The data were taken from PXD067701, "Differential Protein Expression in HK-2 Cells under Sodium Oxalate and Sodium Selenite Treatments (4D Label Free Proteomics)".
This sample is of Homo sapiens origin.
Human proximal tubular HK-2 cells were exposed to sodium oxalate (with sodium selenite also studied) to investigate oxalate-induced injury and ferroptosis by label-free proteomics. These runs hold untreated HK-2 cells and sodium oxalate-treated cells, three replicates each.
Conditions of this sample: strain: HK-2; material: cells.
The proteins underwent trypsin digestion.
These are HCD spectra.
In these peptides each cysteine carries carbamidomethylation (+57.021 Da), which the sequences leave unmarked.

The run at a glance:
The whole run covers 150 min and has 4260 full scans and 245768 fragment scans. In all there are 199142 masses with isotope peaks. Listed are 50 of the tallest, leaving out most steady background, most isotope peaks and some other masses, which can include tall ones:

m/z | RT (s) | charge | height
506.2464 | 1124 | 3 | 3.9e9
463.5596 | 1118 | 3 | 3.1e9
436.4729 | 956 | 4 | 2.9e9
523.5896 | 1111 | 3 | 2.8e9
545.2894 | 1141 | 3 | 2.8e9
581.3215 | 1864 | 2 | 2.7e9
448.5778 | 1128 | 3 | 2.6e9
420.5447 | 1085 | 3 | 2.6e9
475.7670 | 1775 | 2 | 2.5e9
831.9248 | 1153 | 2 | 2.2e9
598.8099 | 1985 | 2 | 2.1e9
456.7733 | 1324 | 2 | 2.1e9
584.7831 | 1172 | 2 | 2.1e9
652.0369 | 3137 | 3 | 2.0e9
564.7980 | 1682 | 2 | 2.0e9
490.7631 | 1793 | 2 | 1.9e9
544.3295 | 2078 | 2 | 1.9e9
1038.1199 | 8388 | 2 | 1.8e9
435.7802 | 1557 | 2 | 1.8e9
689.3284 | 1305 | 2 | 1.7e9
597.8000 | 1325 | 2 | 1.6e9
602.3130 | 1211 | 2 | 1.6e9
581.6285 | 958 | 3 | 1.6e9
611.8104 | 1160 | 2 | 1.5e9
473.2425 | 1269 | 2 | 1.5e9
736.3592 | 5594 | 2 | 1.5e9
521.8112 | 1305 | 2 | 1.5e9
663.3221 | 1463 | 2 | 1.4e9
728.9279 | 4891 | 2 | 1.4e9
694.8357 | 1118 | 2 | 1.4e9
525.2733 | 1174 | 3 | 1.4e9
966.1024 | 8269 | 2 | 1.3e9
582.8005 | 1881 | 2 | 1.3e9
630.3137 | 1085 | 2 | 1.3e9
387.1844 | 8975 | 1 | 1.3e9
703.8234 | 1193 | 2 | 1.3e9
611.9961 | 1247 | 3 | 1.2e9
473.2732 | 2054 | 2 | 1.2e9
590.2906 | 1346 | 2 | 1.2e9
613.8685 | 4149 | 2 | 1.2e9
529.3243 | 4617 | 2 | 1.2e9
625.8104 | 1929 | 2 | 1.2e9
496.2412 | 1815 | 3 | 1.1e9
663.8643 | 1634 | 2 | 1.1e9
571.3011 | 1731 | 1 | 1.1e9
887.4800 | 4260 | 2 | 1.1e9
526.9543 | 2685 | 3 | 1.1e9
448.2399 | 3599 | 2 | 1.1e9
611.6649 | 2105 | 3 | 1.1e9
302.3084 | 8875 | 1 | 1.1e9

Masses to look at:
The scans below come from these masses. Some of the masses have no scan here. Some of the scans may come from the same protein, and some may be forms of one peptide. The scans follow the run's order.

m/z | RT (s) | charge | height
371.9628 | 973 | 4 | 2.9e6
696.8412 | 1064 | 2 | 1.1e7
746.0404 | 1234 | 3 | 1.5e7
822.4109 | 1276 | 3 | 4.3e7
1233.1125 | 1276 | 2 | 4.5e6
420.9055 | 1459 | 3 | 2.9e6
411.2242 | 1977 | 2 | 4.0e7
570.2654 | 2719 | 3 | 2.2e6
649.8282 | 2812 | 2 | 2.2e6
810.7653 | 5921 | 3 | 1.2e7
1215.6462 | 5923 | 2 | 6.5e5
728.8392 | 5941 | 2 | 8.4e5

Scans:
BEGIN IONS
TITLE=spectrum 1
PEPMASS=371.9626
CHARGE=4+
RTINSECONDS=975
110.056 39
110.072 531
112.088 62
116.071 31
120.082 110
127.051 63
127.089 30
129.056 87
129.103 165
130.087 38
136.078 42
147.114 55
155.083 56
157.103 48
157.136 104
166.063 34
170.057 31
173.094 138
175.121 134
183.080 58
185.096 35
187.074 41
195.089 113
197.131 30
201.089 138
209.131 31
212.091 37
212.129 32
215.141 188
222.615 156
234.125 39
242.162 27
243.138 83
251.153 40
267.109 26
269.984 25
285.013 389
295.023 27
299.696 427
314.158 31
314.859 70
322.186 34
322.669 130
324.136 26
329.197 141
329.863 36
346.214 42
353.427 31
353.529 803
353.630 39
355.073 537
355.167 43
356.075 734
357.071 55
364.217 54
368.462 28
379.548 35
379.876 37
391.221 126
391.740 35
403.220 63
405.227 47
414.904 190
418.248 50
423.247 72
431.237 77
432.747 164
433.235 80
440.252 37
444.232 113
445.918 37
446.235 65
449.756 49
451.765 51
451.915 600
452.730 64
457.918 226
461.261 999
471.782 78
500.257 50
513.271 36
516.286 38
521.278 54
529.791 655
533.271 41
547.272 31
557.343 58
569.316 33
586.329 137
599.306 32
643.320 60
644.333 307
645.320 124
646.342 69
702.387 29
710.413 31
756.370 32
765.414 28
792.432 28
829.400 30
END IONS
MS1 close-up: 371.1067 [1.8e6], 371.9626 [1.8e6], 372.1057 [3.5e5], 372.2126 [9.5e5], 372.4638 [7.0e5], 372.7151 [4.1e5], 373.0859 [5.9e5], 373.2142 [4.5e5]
Peak annotations: 110.072 [H immonium], 112.088 [R-NH3 immonium], 127.089 [int(PG-CO)], 155.083 [int(PG)], 173.094 [int(EA-CO)], 175.121 [y(1)], 183.080 [int(EA-H2O)], 195.089 [int(HG)], 201.089 [int(EA)], 215.141 [a(2)], 243.138 [b(2)], 251.153 [int(LH)], 299.696 [y(5)^2+], 324.136 [int(GHE)], 329.197 [y(3)], 353.529 [y(9)^3+], 364.217 [y(6)^2+], 391.221 [y(10)^3+], 414.904 [y(11)^3+], 432.747 [y(7)^2+], 444.232 [b(8)^2+], 457.918 [y(12)^3+], 461.261 [y(8)^2+], 521.278 [y(9)-NH3^2+], 529.791 [y(9)^2+], 586.329 [y(10)^2+], 710.413 [y(6)-NH3]
Sequences that fit:
1. IEALHGHELRPGR (99%)
From: RNA-binding protein 14 (RBM14, Q96PK6)

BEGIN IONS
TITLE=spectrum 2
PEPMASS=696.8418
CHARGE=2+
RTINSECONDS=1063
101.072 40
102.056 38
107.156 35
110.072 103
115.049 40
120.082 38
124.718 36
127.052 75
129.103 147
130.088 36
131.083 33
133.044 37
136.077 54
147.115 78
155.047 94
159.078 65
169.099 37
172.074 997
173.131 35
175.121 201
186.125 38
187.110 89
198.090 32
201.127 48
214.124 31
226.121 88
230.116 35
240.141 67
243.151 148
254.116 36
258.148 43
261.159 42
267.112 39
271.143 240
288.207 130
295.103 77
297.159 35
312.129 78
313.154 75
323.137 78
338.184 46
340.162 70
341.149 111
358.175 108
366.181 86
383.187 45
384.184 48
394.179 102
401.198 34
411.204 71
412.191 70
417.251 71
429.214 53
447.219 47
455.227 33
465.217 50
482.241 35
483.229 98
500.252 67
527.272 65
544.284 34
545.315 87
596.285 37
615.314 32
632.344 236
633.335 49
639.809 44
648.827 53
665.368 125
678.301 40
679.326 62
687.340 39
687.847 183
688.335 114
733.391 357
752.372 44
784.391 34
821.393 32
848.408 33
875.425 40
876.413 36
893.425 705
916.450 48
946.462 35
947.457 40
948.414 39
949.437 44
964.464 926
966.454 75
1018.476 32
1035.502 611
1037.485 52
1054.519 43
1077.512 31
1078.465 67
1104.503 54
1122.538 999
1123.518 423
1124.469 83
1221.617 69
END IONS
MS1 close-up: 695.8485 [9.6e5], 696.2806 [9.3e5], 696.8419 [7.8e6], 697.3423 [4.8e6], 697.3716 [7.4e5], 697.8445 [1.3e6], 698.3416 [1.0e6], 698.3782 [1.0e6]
Peak annotations: 101.072 [Q immonium], 102.056 [E immonium], 131.083 [int(SA-CO)], 133.044 [C(cam) immonium], 155.047 [b(2)-NH3], 159.078 [int(SA)], 169.099 [int(VS-H2O)], 172.074 [b(2)], 175.121 [y(1)], 187.110 [int(VS)], 230.116 [int(SAA)], 243.151 [a(3)], 254.116 [b(3)-NH3], 258.148 [int(VSA)], 271.143 [b(3)], 288.207 [y(2)], 340.162 [b(4)-H2O], 341.149 [b(4)-NH3], 358.175 [b(4)], 411.204 [b(5)-H2O], 412.191 [b(5)-NH3], 417.251 [y(3)], 429.214 [b(5)], 447.219 [y(7)^2+], 482.241 [b(6)-H2O], 483.229 [b(6)-NH3], 500.252 [b(6)], 545.315 [y(4)], 615.314 [y(5)-NH3], 632.344 [y(5)], 733.391 [y(6)], 875.425 [y(7)-H2O], 893.425 [y(7)], 946.462 [y(8)-H2O], 947.457 [y(8)-H2O isotope], 964.464 [y(8)], 1018.476 [y(9)-NH3], 1035.502 [y(9)], 1122.538 [y(10)], 1221.617 [y(11)]
Sequences that fit:
1. GNVSAACTSQELR (99%)
From: RNA-binding protein 14 (RBM14, Q96PK6)

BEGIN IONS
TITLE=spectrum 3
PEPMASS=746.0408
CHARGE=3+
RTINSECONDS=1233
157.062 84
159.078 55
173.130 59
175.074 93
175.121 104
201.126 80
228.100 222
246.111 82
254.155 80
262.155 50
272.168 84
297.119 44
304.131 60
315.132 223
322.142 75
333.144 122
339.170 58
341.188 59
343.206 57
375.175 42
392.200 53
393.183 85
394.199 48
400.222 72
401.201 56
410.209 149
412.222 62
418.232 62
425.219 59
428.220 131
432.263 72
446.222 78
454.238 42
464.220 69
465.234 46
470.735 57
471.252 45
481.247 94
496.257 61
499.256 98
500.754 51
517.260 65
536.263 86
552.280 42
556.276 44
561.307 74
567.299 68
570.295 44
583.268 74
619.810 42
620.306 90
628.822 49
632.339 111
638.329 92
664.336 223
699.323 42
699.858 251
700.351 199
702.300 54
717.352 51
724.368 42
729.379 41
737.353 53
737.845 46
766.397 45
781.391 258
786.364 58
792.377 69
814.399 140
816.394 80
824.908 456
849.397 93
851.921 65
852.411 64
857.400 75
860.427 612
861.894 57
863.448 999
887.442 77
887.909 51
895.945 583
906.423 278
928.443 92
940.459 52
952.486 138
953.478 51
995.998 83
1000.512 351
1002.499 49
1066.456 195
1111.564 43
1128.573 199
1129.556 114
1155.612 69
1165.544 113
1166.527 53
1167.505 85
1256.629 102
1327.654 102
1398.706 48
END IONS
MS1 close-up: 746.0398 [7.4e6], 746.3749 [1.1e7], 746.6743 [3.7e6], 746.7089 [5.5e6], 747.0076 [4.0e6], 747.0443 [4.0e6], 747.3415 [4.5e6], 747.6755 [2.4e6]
Peak annotations: 157.062 [b(2)-H2O], 159.078 [int(SA)], 173.130 [int(SL-CO)], 175.074 [b(2)], 175.121 [y(1)], 201.126 [int(SL)], 228.100 [b(3)-H2O], 246.111 [b(3)], 304.131 [int(ASY-H2O)], 315.132 [b(4)-H2O], 322.142 [int(ASY)], 333.144 [b(4)], 393.183 [int(AASY)], 418.232 [a(5)], 425.219 [y(3)], 428.220 [b(5)-H2O], 446.222 [b(5)], 496.257 [y(4)], 499.256 [b(6)-H2O], 500.754 [y(9)^2+], 517.260 [b(6)], 556.276 [y(10)-NH3^2+], 567.299 [y(5)], 570.295 [b(7)-H2O], 619.810 [y(11)-H2O^2+], 620.306 [y(11)-NH3^2+], 628.822 [y(11)^2+], 638.329 [y(6)], 664.336 [y(12)^2+], 699.858 [y(13)^2+], 766.397 [y(7)], 781.391 [y(14)^2+], 816.394 [y(15)-NH3^2+], 824.908 [y(15)^2+], 851.921 [y(16)-NH3^2+], 860.427 [y(16)^2+], 863.448 [y(8)], 887.442 [y(17)-NH3^2+], 895.945 [y(17)^2+], 952.486 [y(18)^2+], 995.998 [y(19)^2+], 1000.512 [y(9)], 1111.564 [y(10)-NH3], 1128.573 [y(10)], 1256.629 [y(11)], 1327.654 [y(12)], 1398.706 [y(13)]
Sequences that fit:
1. SSASLAASYAAQQHPQAAASYR (99%)
From: RNA-binding protein 14 (RBM14, Q96PK6)

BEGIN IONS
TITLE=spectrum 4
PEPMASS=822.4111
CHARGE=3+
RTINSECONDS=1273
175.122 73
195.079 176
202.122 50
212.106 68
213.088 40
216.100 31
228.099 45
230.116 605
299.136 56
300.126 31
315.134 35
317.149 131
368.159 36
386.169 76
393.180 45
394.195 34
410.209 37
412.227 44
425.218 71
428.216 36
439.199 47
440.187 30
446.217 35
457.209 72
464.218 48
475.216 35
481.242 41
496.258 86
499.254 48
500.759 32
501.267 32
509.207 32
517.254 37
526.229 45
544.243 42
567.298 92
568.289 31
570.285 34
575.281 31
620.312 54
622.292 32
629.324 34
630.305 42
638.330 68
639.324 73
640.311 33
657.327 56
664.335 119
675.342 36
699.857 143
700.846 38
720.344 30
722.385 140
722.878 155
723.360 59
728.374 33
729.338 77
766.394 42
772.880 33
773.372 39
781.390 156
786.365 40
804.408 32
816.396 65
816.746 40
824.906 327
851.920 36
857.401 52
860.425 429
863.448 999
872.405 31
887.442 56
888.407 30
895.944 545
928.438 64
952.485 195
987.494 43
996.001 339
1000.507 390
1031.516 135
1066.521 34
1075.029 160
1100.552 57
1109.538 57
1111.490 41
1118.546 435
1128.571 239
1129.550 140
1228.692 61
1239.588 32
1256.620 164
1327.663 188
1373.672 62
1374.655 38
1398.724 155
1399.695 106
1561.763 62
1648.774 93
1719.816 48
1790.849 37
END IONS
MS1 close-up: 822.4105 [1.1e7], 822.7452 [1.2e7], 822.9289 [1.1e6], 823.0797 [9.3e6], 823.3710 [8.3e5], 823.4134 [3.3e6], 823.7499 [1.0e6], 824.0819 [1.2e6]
Relative to scan 3, the neutral mass is about 229.11 Da heavier. Recurring here: scan 3's y(13), y(13)^2+, y(14)^2+, y(15)^2+, y(16)^2+, y(17)^2+, y(18)^2+ and y(19)^2+. Moved by the same mass: scan 3's b(3) to 475.216 (b(5) here), b(5) to 675.342 (b(7) here).
Peak annotations: 175.122 [y(1)], 202.122 [a(2)], 212.106 [b(2)-H2O], 213.088 [b(2)-NH3], 216.100 [int(QS)], 230.116 [b(2)], 299.136 [b(3)-H2O], 300.126 [b(3)-NH3], 317.149 [b(3)], 386.169 [b(4)-H2O], 393.180 [int(AASY)], 425.218 [y(3)], 457.209 [b(5)-H2O], 475.216 [b(5)], 496.258 [y(4)], 500.759 [y(9)^2+], 544.243 [b(6)-H2O], 567.298 [y(5)], 620.312 [y(6)-H2O], 638.330 [y(6)], 657.327 [b(7)-H2O], 664.335 [y(12)^2+], 675.342 [b(7)], 699.857 [y(13)^2+], 728.374 [b(8)-H2O], 729.338 [b(8)-NH3], 766.394 [y(7)], 772.880 [y(14)-NH3^2+], 781.390 [y(14)^2+], 816.396 [p-H2O^3+], 816.746 [p-NH3^3+], 824.906 [y(15)^2+], 851.920 [y(16)-NH3^2+], 860.425 [y(16)^2+], 863.448 [y(8)], 887.442 [y(17)-NH3^2+], 895.944 [y(17)^2+], 952.485 [y(18)^2+], 987.494 [y(19)-NH3^2+], 996.001 [y(19)^2+], 1000.507 [y(9)], 1031.516 [y(20)^2+], 1066.521 [y(21)-NH3^2+], 1075.029 [y(21)^2+], 1109.538 [y(22)-H2O^2+], 1118.546 [y(22)^2+], 1128.571 [y(10)], 1239.588 [y(11)-NH3], 1256.620 [y(11)], 1327.663 [y(12)], 1398.724 [y(13)], 1561.763 [y(14)], 1648.774 [y(15)], 1719.816 [y(16)], 1790.849 [y(17)]
Sequences that fit:
1. TQSSASLAASYAAQQHPQAAASYR (99%)
From: RNA-binding protein 14 (RBM14, Q96PK6)

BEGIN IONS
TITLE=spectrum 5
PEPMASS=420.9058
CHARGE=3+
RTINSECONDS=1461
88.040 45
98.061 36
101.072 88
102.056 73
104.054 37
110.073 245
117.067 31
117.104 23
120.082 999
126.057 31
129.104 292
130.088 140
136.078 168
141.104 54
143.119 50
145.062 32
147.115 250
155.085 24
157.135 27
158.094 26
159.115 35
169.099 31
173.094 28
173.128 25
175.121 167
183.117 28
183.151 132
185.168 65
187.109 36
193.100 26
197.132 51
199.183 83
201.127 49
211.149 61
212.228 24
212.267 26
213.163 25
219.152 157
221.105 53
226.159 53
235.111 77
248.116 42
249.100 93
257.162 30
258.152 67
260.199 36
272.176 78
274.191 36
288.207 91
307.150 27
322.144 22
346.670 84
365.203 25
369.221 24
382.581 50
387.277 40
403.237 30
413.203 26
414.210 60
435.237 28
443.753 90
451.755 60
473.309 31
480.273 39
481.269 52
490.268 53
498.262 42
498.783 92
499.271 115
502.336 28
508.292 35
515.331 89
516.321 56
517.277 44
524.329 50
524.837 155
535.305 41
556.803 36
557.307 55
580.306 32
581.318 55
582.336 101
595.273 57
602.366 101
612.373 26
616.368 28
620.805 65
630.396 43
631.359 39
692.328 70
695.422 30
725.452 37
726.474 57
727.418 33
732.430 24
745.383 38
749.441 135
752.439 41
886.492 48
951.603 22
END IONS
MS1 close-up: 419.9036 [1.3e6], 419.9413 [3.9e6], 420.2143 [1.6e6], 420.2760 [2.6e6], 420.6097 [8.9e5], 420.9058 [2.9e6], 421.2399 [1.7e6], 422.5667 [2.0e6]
Peak annotations: 101.072 [Q immonium], 110.073 [H immonium], 120.082 [F immonium], 158.094 [y(1)-NH3], 175.121 [y(1)], 219.152 [a(2)], 257.162 [y(2)-NH3], 274.191 [y(2)], 387.277 [y(3)], 435.237 [y(7)-NH3^2+], 443.753 [y(7)^2+], 498.783 [y(8)-H2O^2+], 499.271 [y(8)-NH3^2+], 515.331 [y(4)], 557.307 [y(9)^2+], 602.366 [y(5)], 749.441 [y(6)], 886.492 [y(7)]
Sequences that fit:
1. FVQHFSQIVR (99%)
From: Farnesyl pyrophosphate synthase (FDPS, P14324)

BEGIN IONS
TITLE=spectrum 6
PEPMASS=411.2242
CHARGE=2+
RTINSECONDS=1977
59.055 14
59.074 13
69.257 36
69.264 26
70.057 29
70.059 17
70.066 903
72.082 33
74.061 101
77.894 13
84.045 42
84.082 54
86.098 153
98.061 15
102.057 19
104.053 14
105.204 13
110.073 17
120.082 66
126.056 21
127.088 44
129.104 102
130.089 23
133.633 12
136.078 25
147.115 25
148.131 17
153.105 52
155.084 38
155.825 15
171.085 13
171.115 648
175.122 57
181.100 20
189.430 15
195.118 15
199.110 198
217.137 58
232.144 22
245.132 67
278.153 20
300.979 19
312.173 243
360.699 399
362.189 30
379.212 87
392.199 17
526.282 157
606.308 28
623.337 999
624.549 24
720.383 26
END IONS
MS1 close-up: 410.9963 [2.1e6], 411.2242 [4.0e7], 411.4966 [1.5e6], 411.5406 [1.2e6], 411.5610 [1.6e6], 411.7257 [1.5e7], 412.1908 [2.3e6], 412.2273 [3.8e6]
Peak annotations: 70.066 [P immonium], 74.061 [a(1)], 120.082 [F immonium], 171.115 [a(2)], 175.122 [y(1)], 181.100 [b(2)-H2O], 199.110 [b(2)], 217.137 [int(PF-CO)], 232.144 [y(2)], 245.132 [int(PF)], 278.153 [b(3)-H2O], 312.173 [y(5)^2+], 360.699 [y(6)^2+], 362.189 [y(3)-NH3], 379.212 [y(3)], 392.199 [int(PFF)], 526.282 [y(4)], 606.308 [y(5)-NH3], 623.337 [y(5)], 720.383 [y(6)]
Sequences that fit:
1. TPPFFGR (99%)
From: RNA-binding protein 14 (RBM14, Q96PK6)

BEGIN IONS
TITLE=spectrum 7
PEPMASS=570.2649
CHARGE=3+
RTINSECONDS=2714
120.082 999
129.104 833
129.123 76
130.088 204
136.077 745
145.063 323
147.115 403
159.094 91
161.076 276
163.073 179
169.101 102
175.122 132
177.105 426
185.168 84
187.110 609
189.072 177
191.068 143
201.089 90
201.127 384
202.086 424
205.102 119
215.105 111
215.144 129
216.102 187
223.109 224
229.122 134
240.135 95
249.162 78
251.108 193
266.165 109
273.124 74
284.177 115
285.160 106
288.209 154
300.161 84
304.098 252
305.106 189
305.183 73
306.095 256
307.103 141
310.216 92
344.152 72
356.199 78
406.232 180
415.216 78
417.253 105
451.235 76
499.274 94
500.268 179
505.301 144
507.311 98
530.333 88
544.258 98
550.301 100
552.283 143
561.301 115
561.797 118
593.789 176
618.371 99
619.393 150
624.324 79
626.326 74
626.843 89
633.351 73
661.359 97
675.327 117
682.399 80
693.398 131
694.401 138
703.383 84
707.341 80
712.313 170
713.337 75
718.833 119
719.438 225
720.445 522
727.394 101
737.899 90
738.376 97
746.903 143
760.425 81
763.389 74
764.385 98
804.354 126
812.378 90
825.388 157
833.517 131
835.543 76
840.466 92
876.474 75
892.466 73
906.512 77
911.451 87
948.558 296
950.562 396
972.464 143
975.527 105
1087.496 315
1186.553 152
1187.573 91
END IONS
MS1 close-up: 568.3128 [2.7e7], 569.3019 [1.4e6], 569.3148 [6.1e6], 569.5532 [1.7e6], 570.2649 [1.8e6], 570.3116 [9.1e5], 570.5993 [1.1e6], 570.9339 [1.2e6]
Peak annotations: 120.082 [F immonium], 129.104 [y(1)-H2O], 130.088 [y(1)-NH3], 136.077 [Y immonium], 145.063 [b(2)], 147.115 [y(1)], 202.086 [b(3)], 216.102 [int(GAS)], 266.165 [y(2)-H2O], 273.124 [b(4)], 284.177 [y(2)], 415.216 [y(3)], 544.258 [y(8)^2+], 552.283 [y(4)], 593.789 [y(9)^2+], 675.327 [y(10)^2+], 712.313 [y(5)], 718.833 [y(11)^2+], 825.388 [y(6)], 972.464 [y(7)], 1087.496 [y(8)], 1186.553 [y(9)]
Sequences that fit:
1. SGGASYVDFLCHMHK (99%)
From: Protein transport protein Sec24C (SEC24C, P53992)

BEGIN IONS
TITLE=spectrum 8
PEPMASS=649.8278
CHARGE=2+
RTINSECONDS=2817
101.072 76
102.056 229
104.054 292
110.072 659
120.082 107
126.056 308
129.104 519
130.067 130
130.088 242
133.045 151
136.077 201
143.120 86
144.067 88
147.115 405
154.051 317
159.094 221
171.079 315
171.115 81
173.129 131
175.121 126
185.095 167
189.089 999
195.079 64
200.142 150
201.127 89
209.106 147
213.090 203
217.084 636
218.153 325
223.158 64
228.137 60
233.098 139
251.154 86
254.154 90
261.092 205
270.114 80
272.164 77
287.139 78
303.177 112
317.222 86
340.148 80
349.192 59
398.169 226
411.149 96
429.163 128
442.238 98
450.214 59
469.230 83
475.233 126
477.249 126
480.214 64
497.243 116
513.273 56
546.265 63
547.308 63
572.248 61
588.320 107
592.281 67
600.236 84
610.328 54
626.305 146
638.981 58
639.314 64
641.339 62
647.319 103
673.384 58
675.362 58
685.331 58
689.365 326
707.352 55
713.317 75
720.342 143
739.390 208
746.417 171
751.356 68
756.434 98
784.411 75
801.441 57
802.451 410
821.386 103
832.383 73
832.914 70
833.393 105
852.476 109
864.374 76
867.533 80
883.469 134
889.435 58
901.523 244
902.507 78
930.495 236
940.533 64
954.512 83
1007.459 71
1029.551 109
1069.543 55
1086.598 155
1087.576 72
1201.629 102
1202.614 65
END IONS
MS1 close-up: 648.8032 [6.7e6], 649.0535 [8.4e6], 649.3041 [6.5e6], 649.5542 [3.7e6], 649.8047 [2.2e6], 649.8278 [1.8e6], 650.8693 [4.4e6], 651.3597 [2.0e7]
Peak annotations: 102.056 [a(1)], 104.054 [M immonium], 129.104 [y(1)-H2O], 130.088 [y(1)-NH3], 136.077 [Y immonium], 147.115 [y(1)], 200.142 [y(2)-H2O], 201.127 [y(2)-NH3], 213.090 [b(2)-H2O], 218.153 [y(2)], 349.192 [y(3)], 429.163 [b(4)-H2O], 626.305 [y(5)], 739.390 [y(6)], 852.476 [y(7)]
Sequences that fit:
1. ETDTLINYMAK (99%)
From: Protein transport protein Sec24C (SEC24C, P53992)

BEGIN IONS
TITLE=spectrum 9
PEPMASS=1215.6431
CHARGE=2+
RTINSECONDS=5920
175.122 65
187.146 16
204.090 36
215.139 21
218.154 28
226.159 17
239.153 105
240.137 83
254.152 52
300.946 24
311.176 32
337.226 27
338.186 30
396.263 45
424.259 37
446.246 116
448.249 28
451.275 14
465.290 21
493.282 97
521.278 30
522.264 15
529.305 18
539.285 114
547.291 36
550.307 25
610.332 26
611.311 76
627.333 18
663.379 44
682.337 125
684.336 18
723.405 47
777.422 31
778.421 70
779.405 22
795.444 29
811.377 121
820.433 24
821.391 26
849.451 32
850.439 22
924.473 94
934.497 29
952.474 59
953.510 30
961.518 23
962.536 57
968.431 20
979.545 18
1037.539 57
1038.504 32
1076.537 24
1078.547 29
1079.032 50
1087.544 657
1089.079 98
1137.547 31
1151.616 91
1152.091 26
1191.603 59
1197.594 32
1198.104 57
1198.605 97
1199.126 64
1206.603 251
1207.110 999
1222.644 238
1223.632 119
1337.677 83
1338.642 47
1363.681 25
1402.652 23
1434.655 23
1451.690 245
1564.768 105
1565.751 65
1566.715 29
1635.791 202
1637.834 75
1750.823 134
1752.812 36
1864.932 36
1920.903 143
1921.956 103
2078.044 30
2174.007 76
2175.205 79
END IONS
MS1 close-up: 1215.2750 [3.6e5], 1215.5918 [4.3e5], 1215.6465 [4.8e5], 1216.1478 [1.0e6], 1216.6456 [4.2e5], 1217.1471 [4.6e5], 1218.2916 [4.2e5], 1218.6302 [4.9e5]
Peak annotations: 175.122 [y(1)], 239.153 [b(2)-H2O], 240.137 [b(2)-NH3], 254.152 [int(PGV)], 338.186 [y(2)], 424.259 [int(PGVGL)], 451.275 [y(3)], 493.282 [b(5)-NH3], 539.285 [int(PGVGLD)], 550.307 [b(6)-NH3], 663.379 [b(7)-NH3], 682.337 [y(5)], 777.422 [b(8)-H2O], 778.421 [b(8)-NH3], 795.444 [b(8)], 811.377 [y(6)], 849.451 [b(9)-NH3], 924.473 [y(7)], 952.474 [y(17)-NH3^2+], 962.536 [b(10)-NH3], 979.545 [b(10)], 1037.539 [y(8)], 1078.547 [y(20)-H2O^2+], 1079.032 [y(20)-NH3^2+], 1087.544 [y(20)^2+], 1151.616 [y(21)^2+], 1191.603 [b(12)-NH3], 1206.603 [p-H2O^2+], 1207.110 [p-NH3^2+], 1222.644 [y(10)], 1337.677 [y(11)], 1434.655 [y(12)-NH3], 1451.690 [y(12)], 1564.768 [y(13)], 1635.791 [y(14)], 1750.823 [y(15)]
Sequences that fit:
1. QKPGVGLDAINDANLLEACIYR (99%)
From: Farnesyl pyrophosphate synthase (FDPS, P14324)

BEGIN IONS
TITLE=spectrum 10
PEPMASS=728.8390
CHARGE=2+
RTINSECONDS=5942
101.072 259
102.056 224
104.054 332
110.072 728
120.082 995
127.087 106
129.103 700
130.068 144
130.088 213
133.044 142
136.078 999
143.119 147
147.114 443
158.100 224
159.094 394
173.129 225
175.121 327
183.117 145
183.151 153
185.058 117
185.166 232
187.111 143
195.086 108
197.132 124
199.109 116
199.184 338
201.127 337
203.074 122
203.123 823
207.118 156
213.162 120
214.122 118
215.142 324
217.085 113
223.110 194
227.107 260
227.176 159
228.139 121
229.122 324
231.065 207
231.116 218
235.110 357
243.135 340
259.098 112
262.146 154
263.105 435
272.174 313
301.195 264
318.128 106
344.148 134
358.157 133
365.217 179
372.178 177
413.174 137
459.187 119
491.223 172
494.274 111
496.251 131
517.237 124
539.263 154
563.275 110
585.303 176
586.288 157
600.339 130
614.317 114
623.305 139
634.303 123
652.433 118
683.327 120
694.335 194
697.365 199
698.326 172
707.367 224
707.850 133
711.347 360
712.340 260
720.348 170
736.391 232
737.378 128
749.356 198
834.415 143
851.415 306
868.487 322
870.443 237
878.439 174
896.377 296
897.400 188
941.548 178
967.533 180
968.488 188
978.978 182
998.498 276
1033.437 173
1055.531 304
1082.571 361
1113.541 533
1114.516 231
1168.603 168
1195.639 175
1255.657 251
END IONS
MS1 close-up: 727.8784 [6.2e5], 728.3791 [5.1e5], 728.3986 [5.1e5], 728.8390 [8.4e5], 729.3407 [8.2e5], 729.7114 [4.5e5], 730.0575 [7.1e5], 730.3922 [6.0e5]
Peak annotations: 102.056 [E immonium], 120.082 [F immonium], 129.103 [y(1)-H2O], 130.088 [y(1)-NH3], 147.114 [y(1)], 201.127 [y(2)-NH3], 231.065 [b(2)], 344.148 [b(3)], 365.217 [y(3)], 491.223 [y(8)-NH3^2+], 494.274 [y(4)], 623.305 [y(5)], 736.391 [y(6)], 851.415 [y(7)], 998.498 [y(8)]
Sequences that fit:
1. DDIDFDIEEFAK (95%)
From: Cytosolic non-specific dipeptidase (CNDP2, Q96KP4)

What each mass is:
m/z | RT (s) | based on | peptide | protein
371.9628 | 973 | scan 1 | IEALHGHELRPGR | RBM14
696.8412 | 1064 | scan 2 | GNVSAACTSQELR | RBM14
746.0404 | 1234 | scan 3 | SSASLAASYAAQQHPQAAASYR | RBM14
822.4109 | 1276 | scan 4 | TQSSASLAASYAAQQHPQAAASYR | RBM14
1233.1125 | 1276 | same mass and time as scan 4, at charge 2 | TQSSASLAASYAAQQHPQAAASYR | RBM14
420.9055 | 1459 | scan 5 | FVQHFSQIVR | FDPS
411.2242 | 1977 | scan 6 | TPPFFGR | RBM14
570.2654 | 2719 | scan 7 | SGGASYVDFLCHMHK | SEC24C
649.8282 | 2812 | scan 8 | ETDTLINYMAK | SEC24C
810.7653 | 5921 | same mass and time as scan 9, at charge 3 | QKPGVGLDAINDANLLEACIYR | FDPS
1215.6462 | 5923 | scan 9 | QKPGVGLDAINDANLLEACIYR | FDPS
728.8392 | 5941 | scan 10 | DDIDFDIEEFAK | CNDP2

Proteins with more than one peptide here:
- Scans 1, 2, 3, 4 and 6: 5 peptides of RNA-binding protein 14 (RBM14, Q96PK6). These scans cover residues 52-64, 84-96, 206-212 and 518-541 of its 669 residues.
- Scans 5 and 9: 2 peptides of Farnesyl pyrophosphate synthase (FDPS, P14324). These scans cover residues 83-92 and 186-207 of its 419 residues.
- Scans 7 and 8: 2 peptides of Protein transport protein Sec24C (SEC24C, P53992). These scans cover residues 843-853 and 1073-1087 of its 1094 residues.